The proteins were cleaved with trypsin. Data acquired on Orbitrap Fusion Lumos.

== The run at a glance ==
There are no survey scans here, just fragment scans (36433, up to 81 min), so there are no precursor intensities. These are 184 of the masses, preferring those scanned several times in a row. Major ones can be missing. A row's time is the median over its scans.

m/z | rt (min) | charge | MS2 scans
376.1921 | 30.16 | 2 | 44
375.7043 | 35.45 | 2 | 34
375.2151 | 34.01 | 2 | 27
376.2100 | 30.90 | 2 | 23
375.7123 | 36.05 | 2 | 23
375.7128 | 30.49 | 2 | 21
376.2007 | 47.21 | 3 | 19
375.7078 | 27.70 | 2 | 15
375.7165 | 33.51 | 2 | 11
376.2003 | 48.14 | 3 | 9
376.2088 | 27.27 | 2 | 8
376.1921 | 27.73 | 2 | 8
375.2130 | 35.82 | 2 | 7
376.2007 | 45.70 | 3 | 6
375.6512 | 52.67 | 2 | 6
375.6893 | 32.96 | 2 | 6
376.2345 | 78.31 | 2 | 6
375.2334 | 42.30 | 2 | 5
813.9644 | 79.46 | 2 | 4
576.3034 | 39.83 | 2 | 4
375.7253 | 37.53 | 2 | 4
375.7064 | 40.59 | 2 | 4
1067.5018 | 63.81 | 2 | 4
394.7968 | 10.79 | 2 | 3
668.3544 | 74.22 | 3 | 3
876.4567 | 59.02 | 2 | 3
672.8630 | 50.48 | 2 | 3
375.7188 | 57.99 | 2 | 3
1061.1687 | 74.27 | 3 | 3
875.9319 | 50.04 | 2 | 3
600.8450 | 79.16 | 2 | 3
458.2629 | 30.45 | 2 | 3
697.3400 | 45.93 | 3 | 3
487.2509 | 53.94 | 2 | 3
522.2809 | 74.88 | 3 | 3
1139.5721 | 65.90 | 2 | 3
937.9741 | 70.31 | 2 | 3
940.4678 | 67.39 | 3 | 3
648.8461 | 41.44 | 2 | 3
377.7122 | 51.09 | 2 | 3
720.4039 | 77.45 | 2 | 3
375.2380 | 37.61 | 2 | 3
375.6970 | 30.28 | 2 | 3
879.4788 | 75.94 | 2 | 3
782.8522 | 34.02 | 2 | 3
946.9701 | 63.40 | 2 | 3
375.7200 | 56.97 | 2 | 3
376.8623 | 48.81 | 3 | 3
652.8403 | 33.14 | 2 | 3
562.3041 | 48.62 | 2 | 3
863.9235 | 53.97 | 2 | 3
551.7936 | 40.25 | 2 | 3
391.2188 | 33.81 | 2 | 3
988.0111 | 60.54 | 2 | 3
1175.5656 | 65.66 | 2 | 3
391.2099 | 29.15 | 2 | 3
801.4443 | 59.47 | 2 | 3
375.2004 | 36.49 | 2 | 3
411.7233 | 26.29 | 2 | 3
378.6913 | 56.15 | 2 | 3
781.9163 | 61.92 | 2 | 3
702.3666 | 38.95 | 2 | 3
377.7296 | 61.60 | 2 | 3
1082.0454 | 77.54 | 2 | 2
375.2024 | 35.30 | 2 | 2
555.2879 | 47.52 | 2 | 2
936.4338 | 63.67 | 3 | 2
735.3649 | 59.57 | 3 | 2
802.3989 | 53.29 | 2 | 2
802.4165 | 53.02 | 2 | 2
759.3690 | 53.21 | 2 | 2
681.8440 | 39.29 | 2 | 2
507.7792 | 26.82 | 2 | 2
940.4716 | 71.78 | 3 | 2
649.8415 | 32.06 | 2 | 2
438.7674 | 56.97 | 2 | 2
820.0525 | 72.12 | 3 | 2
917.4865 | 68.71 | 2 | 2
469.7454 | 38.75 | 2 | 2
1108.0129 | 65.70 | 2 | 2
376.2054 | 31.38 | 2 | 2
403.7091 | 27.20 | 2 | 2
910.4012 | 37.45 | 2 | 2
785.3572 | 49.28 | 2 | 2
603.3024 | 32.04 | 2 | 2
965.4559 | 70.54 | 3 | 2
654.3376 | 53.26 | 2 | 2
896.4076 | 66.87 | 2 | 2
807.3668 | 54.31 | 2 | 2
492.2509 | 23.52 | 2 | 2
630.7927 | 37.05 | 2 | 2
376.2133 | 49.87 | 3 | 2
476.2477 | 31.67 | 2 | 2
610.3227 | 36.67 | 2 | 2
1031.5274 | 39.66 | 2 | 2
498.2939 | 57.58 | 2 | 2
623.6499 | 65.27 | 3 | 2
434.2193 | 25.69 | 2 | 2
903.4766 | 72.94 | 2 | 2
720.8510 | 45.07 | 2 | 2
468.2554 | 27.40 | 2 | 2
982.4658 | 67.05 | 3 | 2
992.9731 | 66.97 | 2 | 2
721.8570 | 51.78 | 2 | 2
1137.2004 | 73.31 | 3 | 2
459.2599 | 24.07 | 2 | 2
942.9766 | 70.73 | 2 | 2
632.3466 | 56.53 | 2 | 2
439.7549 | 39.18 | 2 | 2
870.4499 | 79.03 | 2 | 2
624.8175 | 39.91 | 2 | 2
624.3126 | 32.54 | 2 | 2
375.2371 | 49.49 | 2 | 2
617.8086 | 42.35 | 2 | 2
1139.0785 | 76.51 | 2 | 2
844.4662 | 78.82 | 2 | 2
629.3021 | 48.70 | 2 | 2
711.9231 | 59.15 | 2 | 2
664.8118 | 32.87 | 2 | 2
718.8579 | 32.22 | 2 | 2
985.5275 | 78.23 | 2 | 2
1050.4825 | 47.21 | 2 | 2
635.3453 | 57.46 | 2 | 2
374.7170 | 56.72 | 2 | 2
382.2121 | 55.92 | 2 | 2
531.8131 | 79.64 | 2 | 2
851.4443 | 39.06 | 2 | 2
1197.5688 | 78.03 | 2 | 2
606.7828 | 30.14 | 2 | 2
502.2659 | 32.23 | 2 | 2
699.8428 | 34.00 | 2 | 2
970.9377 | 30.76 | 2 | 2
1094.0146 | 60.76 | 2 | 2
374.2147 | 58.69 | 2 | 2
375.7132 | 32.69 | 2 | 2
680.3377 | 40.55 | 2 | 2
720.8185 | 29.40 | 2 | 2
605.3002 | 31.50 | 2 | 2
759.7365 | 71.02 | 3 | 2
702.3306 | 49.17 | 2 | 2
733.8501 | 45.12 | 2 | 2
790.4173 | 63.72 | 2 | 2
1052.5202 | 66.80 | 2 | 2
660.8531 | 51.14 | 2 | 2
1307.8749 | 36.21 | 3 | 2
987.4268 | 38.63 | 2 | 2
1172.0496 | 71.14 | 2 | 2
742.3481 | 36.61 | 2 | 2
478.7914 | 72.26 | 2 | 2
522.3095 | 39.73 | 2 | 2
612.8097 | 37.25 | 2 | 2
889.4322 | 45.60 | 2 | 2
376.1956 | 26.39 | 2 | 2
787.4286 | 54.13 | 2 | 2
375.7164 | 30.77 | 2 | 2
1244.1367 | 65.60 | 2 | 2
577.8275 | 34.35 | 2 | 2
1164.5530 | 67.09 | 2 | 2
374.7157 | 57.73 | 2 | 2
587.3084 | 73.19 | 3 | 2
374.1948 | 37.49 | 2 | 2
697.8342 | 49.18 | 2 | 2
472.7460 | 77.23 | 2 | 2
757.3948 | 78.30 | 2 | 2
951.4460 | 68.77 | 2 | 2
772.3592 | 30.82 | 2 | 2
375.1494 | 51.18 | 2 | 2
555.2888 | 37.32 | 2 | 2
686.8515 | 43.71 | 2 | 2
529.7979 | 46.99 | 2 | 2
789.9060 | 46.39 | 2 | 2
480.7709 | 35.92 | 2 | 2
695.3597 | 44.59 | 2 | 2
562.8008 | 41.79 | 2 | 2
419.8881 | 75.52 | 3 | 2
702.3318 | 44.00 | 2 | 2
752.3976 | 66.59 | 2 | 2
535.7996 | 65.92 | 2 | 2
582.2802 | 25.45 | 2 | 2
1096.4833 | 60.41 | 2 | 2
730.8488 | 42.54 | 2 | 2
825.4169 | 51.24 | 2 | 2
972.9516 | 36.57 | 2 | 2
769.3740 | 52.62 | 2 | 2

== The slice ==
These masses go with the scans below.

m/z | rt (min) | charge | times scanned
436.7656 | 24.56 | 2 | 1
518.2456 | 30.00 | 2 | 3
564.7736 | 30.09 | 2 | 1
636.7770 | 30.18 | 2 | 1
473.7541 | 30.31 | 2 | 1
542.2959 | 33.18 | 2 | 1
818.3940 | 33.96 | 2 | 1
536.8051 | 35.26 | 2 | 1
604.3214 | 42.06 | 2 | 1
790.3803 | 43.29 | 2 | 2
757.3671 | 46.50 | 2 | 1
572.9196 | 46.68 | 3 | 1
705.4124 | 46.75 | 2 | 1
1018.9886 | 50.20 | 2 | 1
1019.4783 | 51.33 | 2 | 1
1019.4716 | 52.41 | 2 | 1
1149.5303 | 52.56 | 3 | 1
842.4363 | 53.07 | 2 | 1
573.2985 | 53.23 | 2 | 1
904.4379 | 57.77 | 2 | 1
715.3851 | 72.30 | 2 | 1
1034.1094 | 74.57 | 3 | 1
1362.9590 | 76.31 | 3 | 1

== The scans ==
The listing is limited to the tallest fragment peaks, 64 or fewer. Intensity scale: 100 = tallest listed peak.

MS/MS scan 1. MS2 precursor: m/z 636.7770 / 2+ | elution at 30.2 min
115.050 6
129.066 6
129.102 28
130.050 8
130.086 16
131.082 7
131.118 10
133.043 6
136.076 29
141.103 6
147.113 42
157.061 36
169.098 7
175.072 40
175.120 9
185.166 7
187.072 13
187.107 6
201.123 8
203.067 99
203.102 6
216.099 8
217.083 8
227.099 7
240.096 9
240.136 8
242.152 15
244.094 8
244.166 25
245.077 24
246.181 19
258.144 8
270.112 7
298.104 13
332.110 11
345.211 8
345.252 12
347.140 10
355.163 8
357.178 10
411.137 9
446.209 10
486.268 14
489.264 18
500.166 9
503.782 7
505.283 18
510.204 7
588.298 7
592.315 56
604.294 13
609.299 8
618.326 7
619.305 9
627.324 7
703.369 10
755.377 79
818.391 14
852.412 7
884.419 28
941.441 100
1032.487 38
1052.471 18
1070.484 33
ID: SDEGEYSC(+57.02)VVK - 0.99
Fragment matches: 147.113 y1 | 246.181 y2 | 345.252 y3 | 505.283 y4 | 592.315 y5 | 755.377 y6 | 884.419 y7 | 941.441 y8 | 1070.484 y9 | 203.067 b2 | 332.110 b3 | 129.102 y1-H2O | 130.086 y1-NH3 | 1052.471 y9-H2O | 500.166 b5-H2O | 175.072 a2 | 187.072 internal EG | 217.083 internal DE-CO | 245.077 internal DE | 347.140 internal SC(+57.02)V | 411.137 internal YSC(+57.02) | 446.209 internal SC(+57.02)VV | 510.204 internal YSC(+57.02)V | 133.043 C(cam) immonium | 136.076 Y immonium

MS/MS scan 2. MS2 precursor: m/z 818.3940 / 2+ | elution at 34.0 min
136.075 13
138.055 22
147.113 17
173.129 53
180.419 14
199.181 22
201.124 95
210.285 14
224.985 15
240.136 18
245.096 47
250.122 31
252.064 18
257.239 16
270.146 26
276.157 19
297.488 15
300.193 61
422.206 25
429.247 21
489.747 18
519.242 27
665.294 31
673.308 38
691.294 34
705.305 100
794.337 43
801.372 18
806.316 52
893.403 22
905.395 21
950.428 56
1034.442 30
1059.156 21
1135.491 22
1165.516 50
ID: ILPM(+15.99)NTGVEGGETACK - 0.99
Fragment matches: 147.113 y1 | 250.122 y2 | 422.206 y4 | 665.294 y7 | 794.337 y8 | 893.403 y9 | 950.428 y10 | 1165.516 y12 | 705.305 y14++ | 1034.442 y11-NH3 | 673.308 y14-CH4SO++ | 199.181 a2

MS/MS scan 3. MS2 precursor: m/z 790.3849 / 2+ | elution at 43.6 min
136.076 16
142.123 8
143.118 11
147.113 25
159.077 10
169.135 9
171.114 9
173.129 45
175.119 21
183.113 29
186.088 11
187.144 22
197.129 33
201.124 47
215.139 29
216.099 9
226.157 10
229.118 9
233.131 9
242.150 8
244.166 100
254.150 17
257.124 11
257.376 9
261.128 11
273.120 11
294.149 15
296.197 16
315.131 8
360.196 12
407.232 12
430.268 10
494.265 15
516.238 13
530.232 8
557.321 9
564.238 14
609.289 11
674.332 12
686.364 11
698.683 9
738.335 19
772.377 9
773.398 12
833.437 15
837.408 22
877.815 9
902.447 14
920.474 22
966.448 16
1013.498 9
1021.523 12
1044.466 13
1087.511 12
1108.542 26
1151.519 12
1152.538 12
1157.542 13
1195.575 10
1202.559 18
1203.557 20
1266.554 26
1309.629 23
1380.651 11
ID: LTVDGQEVEDSLM(+15.99)K - 0.99
Fragment matches: 147.113 y1 | 294.149 y2 | 407.232 y3 | 494.265 y4 | 609.289 y5 | 738.335 y6 | 837.408 y7 | 966.448 y8 | 1151.519 y10 | 1266.554 y11 | 215.139 b2 | 430.268 y4-CH4SO | 674.332 y6-CH4SO | 902.447 y8-CH4SO | 1202.559 y11-CH4SO | 197.129 b2-H2O | 296.197 b3-H2O | 187.144 a2 | 315.131 internal GQE | 1203.557 y11-CH4SO isotope

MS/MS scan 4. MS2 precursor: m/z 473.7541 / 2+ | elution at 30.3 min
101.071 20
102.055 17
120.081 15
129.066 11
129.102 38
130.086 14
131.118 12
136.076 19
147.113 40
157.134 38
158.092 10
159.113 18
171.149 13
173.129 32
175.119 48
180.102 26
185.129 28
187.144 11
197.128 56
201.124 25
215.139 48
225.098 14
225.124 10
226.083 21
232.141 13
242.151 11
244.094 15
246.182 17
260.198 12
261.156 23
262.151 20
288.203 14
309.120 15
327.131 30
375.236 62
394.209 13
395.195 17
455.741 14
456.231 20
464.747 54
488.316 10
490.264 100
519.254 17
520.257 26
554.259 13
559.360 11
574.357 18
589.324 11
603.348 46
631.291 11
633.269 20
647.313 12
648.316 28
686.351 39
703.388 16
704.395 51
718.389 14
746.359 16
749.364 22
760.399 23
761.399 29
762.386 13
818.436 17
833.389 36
ID: QNTLDLSR - 0.99
Fragment matches: 175.119 y1 | 262.151 y2 | 375.236 y3 | 490.264 y4 | 603.348 y5 | 704.395 y6 | 818.436 y7 | 158.092 y1-NH3 | 225.098 b2-H2O | 226.083 b2-NH3 | 327.131 b3-NH3 | 554.259 b5-H2O | 101.071 a1 | 464.747 precursor-H2O++

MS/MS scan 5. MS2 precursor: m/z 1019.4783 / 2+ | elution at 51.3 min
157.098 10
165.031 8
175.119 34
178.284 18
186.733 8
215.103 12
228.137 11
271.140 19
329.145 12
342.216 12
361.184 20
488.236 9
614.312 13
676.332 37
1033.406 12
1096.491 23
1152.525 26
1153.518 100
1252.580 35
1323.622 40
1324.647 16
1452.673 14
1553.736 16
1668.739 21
ID: GVGGVDTEAVGGTFDISN(+0.98)ADR - 0.98
Fragment matches: 175.119 y1 | 361.184 y3 | 676.332 y6 | 1096.491 y10 | 1153.518 y11 | 1252.580 y12 | 1323.622 y13 | 1452.673 y14 | 1553.736 y15 | 1668.739 y16 | 157.098 b2 | 271.140 b4 | 215.103 internal VD | 228.137 internal AVG | 329.145 internal GGVD

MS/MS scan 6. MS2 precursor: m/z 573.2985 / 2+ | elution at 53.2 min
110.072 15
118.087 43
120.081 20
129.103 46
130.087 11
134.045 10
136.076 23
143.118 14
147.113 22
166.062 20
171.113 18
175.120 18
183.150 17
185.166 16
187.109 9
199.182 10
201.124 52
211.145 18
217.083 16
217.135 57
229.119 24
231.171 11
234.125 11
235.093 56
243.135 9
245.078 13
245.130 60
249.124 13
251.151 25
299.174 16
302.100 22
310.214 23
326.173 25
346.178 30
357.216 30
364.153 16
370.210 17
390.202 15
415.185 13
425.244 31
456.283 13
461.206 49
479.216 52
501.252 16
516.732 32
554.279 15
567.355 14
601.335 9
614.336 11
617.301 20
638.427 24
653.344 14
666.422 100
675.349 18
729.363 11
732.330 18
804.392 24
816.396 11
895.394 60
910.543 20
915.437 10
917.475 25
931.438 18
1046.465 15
ID: VAQAMLDEGLV - 0.90
Fragment matches: 118.087 y1 | 231.171 y2 | 171.113 b2 | 299.174 b3 | 370.210 b4 | 501.252 b5 | 614.336 b6 | 729.363 b7 | 915.437 b9 | 143.118 a2

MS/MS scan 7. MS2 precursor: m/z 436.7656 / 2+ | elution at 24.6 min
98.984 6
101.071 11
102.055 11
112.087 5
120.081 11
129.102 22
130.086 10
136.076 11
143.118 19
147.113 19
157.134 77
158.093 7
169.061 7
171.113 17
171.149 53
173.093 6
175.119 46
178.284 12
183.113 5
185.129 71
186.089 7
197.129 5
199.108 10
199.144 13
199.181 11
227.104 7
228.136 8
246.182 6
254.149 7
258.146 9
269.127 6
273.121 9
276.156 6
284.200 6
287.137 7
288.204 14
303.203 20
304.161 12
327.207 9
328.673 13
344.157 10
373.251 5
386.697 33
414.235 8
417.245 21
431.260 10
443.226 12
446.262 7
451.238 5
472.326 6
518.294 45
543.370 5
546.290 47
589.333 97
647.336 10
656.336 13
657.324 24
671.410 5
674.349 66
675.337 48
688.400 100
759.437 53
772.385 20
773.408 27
ID: LAVASQGVK - 0.99
Fragment matches: 147.113 y1 | 246.182 y2 | 303.203 y3 | 431.260 y4 | 518.294 y5 | 589.333 y6 | 688.400 y7 | 759.437 y8 | 185.129 b2 | 284.200 b3 | 129.102 y1-H2O | 130.086 y1-NH3 | 414.235 y4-NH3 | 157.134 a2 | 143.118 internal AV-CO | 158.093 internal QG-CO | 171.113 internal AV | 186.089 internal QG | 258.146 internal VAS | 269.127 internal ASQ-H2O | 273.121 internal SQG | 287.137 internal ASQ | 344.157 internal ASQG | 101.071 Q immonium

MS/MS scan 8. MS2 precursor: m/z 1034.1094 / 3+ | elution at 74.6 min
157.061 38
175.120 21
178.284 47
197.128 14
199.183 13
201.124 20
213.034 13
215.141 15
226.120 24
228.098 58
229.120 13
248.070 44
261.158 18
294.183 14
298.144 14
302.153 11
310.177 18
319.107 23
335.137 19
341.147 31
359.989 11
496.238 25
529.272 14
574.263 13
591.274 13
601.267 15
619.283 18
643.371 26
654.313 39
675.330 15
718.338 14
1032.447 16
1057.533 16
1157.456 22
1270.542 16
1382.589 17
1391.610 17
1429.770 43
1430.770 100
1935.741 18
ID: not identified

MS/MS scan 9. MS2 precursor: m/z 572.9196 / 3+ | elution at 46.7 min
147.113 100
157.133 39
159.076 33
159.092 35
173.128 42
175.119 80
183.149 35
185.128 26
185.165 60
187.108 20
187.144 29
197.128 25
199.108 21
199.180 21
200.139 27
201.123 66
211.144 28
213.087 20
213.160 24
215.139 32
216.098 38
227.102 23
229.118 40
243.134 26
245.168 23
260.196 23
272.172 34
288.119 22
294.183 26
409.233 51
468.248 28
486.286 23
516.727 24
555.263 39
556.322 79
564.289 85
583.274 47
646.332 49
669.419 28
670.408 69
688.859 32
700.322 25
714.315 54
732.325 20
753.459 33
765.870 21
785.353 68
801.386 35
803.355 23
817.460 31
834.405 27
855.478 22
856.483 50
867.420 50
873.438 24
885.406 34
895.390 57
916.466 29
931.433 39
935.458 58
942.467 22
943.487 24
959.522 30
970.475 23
ID: unknown

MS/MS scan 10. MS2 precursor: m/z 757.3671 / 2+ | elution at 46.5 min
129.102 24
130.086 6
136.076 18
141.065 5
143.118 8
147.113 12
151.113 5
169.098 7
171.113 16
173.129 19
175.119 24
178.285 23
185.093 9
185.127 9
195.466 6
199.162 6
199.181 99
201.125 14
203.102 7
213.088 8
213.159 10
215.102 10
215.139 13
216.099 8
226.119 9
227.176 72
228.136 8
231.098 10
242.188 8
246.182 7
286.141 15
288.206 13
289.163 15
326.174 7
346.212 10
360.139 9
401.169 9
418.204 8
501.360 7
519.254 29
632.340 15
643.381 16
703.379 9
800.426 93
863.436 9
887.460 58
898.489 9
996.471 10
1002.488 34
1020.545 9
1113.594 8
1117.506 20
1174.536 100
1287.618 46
ID: unknown

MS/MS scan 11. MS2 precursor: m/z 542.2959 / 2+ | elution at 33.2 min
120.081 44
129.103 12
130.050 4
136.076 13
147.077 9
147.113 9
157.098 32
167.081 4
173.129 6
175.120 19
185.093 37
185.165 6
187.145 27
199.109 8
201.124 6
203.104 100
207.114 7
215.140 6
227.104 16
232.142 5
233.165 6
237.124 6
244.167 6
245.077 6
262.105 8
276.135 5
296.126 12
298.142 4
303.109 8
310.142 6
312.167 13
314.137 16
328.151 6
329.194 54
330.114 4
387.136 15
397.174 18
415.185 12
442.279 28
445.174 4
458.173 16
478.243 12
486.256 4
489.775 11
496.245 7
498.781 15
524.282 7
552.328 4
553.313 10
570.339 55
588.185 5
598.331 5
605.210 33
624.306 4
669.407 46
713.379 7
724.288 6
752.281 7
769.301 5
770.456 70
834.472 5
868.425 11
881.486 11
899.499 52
ID: SPETIQVPGR - 0.99
Fragment matches: 175.120 y1 | 232.142 y2 | 329.194 y3 | 669.407 y6 | 770.456 y7 | 899.499 y8 | 498.781 y9++ | 185.093 b2 | 314.137 b3 | 415.185 b4 | 312.167 y3-NH3 | 881.486 y8-H2O | 489.775 y9-H2O++ | 167.081 b2-H2O | 296.126 b3-H2O | 397.174 b4-H2O | 157.098 a2 | 187.145 internal TI-CO | 199.109 internal PE-CO | 215.140 internal TI | 227.104 internal PE | 310.142 internal PET-H2O | 328.151 internal PET

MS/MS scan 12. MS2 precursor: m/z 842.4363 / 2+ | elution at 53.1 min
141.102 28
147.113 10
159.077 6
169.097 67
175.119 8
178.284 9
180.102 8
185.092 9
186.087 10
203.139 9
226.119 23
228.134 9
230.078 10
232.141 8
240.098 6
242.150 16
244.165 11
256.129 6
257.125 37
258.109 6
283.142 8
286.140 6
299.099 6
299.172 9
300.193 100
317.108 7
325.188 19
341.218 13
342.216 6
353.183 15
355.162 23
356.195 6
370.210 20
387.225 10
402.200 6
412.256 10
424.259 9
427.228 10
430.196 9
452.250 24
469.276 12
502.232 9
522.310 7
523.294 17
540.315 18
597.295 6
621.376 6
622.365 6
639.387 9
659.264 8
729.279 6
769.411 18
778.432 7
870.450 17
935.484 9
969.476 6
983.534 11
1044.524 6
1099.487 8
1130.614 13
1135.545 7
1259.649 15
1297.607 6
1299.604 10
ID: QGAIVAVTGDGVNDSPAL - 0.99
Fragment matches: 203.139 y2 | 300.193 y3 | 387.225 y4 | 186.087 b2 | 257.125 b3 | 370.210 b4 | 469.276 b5 | 540.315 b6 | 639.387 b7 | 240.098 b3-NH3 | 353.183 b4-NH3 | 452.250 b5-NH3 | 522.310 b6-H2O | 523.294 b6-NH3 | 621.376 b7-H2O | 622.365 b7-NH3 | 342.216 a4 | 230.078 internal GDG | 242.150 internal GAI | 256.129 internal SPA | 299.099 internal NDS-H2O | 317.108 internal NDS | 341.218 internal GAIV

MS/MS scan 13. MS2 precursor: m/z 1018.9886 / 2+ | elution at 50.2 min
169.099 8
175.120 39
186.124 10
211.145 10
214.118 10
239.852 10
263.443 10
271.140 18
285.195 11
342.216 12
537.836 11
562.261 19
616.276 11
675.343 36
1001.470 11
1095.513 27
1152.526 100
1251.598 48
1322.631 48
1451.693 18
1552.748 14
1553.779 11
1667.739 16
Compared with scan 5, the neutral mass is about 0.98 Da lighter. The peaks in common include that scan's b4 and y1. Shifted by that mass: that scan's y6 to 675.343, y10 to 1095.513, y11 to 1152.526, y12 to 1251.598, y13 to 1322.631.
ID: GVGGVDTEAVGGTFDISNADR - 0.99
Fragment matches: 175.120 y1 | 562.261 y5 | 675.343 y6 | 1095.513 y10 | 1152.526 y11 | 1251.598 y12 | 1322.631 y13 | 1451.693 y14 | 1552.748 y15 | 1667.739 y16 | 214.118 b3 | 271.140 b4 | 186.124 a3

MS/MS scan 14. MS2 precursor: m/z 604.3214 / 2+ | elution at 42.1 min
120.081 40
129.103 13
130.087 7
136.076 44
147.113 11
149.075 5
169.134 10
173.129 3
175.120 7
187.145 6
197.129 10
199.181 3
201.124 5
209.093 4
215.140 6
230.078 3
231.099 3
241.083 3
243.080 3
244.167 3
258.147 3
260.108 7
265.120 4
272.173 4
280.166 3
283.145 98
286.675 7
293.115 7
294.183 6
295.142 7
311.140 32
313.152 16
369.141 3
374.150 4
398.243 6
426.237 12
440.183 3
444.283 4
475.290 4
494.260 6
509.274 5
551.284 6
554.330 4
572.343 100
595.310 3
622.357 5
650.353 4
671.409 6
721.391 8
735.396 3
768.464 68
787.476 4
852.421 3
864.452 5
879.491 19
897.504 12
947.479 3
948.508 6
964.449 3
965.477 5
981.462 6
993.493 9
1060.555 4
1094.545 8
ID: FYEPVPSQIK - 0.99
Fragment matches: 147.113 y1 | 475.290 y4 | 572.343 y5 | 286.675 y5++ | 671.409 y6 | 768.464 y7 | 897.504 y8 | 311.140 b2 | 440.183 b3 | 129.103 y1-H2O | 130.087 y1-NH3 | 554.330 y5-H2O | 879.491 y8-H2O | 283.145 a2 | 169.134 internal PV-CO | 197.129 internal PV | 265.120 internal YE-CO | 293.115 internal YE | 294.183 internal PVP | 295.142 internal PSQ-H2O | 313.152 internal PSQ | 426.237 internal PSQI | 509.274 internal PVPSQ | 622.357 internal PVPSQI | 120.081 F immonium | 136.076 Y immonium

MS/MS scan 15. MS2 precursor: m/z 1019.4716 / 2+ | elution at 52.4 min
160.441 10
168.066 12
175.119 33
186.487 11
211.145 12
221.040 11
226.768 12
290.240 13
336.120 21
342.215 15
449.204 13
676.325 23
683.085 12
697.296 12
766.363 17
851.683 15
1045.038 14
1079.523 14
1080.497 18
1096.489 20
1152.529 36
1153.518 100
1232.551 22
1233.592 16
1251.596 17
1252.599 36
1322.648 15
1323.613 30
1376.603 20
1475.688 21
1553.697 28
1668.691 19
The same precursor as scan 5. Recurring here: that scan's y1, y6, y10, y11, y12 and y13.
ID: GVGGVDTEAVGGTFDISN(+0.98)ADR - 0.80
Fragment matches: 175.119 y1 | 676.325 y6 | 1096.489 y10 | 1153.518 y11 | 1252.599 y12 | 1323.613 y13 | 1553.697 y15 | 1475.688 b16

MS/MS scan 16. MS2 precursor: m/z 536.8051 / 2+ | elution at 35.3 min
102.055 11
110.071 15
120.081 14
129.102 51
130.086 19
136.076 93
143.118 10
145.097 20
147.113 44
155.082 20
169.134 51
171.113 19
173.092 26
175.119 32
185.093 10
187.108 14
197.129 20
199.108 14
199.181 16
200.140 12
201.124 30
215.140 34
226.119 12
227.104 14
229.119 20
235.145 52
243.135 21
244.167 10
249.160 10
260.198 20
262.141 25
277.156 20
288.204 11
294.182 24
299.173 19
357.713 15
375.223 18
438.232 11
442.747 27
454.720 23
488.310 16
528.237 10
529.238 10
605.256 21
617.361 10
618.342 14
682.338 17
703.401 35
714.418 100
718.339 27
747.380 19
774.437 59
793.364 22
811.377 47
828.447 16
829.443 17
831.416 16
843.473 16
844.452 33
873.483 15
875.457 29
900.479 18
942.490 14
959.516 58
ID: LGQASQLLDK - 0.99
Fragment matches: 147.113 y1 | 262.141 y2 | 375.223 y3 | 488.310 y4 | 703.401 y6 | 774.437 y7 | 959.516 y9 | 171.113 b2 | 299.173 b3 | 129.102 y1-H2O | 130.086 y1-NH3 | 442.747 y8-H2O++ | 942.490 y9-NH3 | 143.118 a2

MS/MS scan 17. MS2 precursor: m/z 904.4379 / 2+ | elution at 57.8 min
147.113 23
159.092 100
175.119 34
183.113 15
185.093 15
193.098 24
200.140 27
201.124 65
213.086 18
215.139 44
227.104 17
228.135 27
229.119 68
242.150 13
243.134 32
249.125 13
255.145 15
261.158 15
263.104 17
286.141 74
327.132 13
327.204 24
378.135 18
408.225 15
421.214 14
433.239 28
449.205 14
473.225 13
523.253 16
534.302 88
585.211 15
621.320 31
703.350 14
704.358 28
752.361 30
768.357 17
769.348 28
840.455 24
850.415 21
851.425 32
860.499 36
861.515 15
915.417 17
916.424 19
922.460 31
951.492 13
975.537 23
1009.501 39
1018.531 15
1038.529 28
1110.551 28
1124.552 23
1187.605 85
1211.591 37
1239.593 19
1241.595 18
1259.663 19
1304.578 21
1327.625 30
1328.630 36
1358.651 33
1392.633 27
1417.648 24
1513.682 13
ID: DLGYFTTSGLMSTGTGAK at M+1 - 0.99
Fragment matches: 147.113 y1 | 433.239 y5 | 621.320 y7 | 752.361 y8 | 922.460 y10 | 1009.501 y11 | 1110.551 y12 | 1211.591 y13 | 1358.651 y14 | 229.119 b2 | 286.141 b3 | 449.205 b4 | 200.140 y2-H2O | 201.124 a2

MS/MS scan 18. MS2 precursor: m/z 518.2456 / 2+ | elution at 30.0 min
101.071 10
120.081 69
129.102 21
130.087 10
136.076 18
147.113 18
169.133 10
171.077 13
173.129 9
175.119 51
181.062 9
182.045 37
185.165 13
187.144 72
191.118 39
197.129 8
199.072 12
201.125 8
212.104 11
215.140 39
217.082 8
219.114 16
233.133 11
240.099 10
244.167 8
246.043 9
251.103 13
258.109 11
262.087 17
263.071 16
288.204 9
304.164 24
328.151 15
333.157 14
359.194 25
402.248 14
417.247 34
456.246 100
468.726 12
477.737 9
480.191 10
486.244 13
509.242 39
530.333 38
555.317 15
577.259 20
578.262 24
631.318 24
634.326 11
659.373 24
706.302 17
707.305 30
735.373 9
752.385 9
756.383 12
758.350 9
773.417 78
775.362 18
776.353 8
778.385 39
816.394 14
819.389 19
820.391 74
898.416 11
ID: DM(+15.99)NELIER - 0.99
Fragment matches: 175.119 y1 | 304.164 y2 | 417.247 y3 | 530.333 y4 | 659.373 y5 | 773.417 y6 | 263.071 b2 | 756.383 y6-NH3 | 199.072 b2-CH4SO | 486.244 precursor-CH4SO++ | 509.242 precursor-H2O++

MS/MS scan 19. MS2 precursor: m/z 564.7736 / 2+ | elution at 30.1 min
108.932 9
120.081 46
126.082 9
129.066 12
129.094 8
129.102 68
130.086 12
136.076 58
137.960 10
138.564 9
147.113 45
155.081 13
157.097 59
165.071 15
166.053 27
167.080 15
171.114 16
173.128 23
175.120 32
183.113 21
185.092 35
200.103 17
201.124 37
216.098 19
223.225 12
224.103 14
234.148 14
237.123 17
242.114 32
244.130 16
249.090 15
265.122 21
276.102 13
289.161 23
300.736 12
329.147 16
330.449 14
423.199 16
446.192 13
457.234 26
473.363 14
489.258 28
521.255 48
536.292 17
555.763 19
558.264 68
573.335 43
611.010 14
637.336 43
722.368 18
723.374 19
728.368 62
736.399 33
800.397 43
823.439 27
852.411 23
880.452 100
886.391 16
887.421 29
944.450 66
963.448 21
ID: SPGSYTLTM(+15.99)R - 0.99
Fragment matches: 175.120 y1 | 423.199 y3 | 536.292 y4 | 637.336 y5 | 800.397 y6 | 887.421 y7 | 944.450 y8 | 521.255 y9++ | 185.092 b2 | 242.114 b3 | 329.147 b4 | 573.335 y5-CH4SO | 736.399 y6-CH4SO | 880.452 y8-CH4SO | 489.258 y9-CH4SO++ | 167.080 b2-H2O | 224.103 b3-H2O | 157.097 a2 | 555.763 precursor-H2O++ | 136.076 Y immonium

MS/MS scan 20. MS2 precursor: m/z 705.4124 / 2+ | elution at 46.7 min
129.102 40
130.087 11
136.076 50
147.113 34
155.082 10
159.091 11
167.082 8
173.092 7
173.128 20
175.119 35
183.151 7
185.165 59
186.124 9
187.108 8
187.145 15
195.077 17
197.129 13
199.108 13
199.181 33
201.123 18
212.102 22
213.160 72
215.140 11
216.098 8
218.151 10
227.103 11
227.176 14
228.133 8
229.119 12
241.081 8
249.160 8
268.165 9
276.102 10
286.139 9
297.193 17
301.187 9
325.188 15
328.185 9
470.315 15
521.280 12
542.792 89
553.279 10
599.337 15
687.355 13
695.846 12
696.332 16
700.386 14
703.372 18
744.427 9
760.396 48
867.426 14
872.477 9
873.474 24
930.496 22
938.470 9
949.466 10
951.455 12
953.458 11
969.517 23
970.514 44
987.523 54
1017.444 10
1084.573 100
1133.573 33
ID: VILPGGLGGSNNLAK - 0.99
Fragment matches: 147.113 y1 | 218.151 y2 | 703.372 y7 | 760.396 y8 | 873.474 y9 | 930.496 y10 | 987.523 y11 | 1084.573 y12 | 542.792 y12++ | 599.337 y13++ | 213.160 b2 | 129.102 y1-H2O | 130.087 y1-NH3 | 201.123 y2-NH3 | 969.517 y11-H2O | 185.165 a2 | 155.082 internal PG | 199.181 internal IL-CO | 212.102 internal PGG | 227.176 internal IL | 228.133 internal NL | 268.165 internal LPG | 325.188 internal LPGG

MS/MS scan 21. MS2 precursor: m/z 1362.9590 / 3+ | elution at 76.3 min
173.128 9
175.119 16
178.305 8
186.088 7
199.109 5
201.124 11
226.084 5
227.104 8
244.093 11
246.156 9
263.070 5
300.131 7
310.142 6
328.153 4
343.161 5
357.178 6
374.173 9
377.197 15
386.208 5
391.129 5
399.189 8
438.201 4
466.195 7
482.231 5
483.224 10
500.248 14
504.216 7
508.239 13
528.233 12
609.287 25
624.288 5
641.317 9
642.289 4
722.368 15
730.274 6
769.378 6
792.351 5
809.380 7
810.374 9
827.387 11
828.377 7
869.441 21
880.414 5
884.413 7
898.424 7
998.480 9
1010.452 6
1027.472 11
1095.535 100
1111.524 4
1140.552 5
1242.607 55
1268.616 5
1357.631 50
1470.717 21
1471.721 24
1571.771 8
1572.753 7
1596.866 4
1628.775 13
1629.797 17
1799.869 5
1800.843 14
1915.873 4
ID: SLGQNPTEAELQDM(+15.99)INEVDADGNGTIDFPEFLTMMAR at M+1 - 0.90
Fragment matches: 175.119 y1 | 246.156 y2 | 377.197 y3 | 508.239 y4 | 609.287 y5 | 722.368 y6 | 869.441 y7 | 998.480 y8 | 1095.535 y9 | 1242.607 y10 | 1357.631 y11 | 1470.717 y12 | 1571.771 y13 | 1628.775 y14 | 1799.869 y16 | 201.124 b2 | 386.208 b4 | 500.248 b5 | 827.387 b8 | 898.424 b9 | 1027.472 b10 | 1140.552 b11 | 1268.616 b12 | 482.231 b5-H2O | 483.224 b5-NH3 | 809.380 b8-H2O | 810.374 b8-NH3 | 880.414 b9-H2O | 1010.452 b10-NH3 | 173.128 a2 | 186.088 internal GQ | 199.109 internal PT | 227.104 internal PE | 244.093 internal QD | 263.070 internal DM(+15.99) | 300.131 internal GQN | 310.142 internal PTE-H2O | 328.153 internal PTE | 343.161 internal NEV | 357.178 internal LQD | 374.173 internal FPE | 391.129 internal QDM(+15.99) | 399.189 internal PTEA | 504.216 internal LQDM(+15.99) | 528.233 internal PTEAE | 641.317 internal PTEAEL | 1471.721 y12 isotope

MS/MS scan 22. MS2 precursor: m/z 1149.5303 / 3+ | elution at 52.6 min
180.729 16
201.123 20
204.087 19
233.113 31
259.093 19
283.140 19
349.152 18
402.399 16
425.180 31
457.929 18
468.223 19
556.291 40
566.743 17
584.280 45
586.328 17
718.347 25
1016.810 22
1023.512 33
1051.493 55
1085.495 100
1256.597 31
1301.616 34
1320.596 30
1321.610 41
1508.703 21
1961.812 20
ID: unassigned

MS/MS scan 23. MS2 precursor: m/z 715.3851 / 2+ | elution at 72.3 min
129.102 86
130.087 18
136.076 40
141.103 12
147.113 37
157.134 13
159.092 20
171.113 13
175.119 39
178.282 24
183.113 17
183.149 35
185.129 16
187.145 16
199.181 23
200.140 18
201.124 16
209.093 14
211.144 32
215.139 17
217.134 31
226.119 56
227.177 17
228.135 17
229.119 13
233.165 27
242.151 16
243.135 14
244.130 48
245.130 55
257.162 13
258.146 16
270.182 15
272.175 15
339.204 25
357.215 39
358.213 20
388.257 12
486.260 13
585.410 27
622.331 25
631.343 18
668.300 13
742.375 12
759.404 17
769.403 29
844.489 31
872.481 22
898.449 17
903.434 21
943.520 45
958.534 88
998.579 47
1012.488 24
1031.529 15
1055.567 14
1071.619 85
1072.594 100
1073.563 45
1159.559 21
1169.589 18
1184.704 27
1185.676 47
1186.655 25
ID: not identified

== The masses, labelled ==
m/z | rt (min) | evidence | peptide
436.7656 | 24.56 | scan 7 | LAVASQGVK
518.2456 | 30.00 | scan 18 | DM(+15.99)NELIER
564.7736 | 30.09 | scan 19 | SPGSYTLTM(+15.99)R
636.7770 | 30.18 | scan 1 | SDEGEYSC(+57.02)VVK
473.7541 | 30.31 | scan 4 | QNTLDLSR
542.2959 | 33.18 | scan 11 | SPETIQVPGR
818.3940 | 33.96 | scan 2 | ILPM(+15.99)NTGVEGGETACK
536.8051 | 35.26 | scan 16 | LGQASQLLDK
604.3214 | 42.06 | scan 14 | FYEPVPSQIK
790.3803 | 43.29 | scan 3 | LTVDGQEVEDSLM(+15.99)K
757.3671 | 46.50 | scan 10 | unassigned
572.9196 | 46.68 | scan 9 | unassigned
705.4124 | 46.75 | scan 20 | VILPGGLGGSNNLAK
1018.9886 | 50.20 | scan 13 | GVGGVDTEAVGGTFDISNADR
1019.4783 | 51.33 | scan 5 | GVGGVDTEAVGGTFDISN(+0.98)ADR
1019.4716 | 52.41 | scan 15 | GVGGVDTEAVGGTFDISN(+0.98)ADR (uncertain)
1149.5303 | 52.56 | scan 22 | unassigned
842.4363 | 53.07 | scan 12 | QGAIVAVTGDGVNDSPAL
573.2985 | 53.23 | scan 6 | VAQAMLDEGLV
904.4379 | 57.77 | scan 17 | DLGYFTTSGLMSTGTGAK at M+1
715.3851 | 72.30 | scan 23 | unassigned
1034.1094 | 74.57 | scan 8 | unassigned
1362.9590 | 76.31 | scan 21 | SLGQNPTEAELQDM(+15.99)INEVDADGNGTIDFPEFLTMMAR at M+1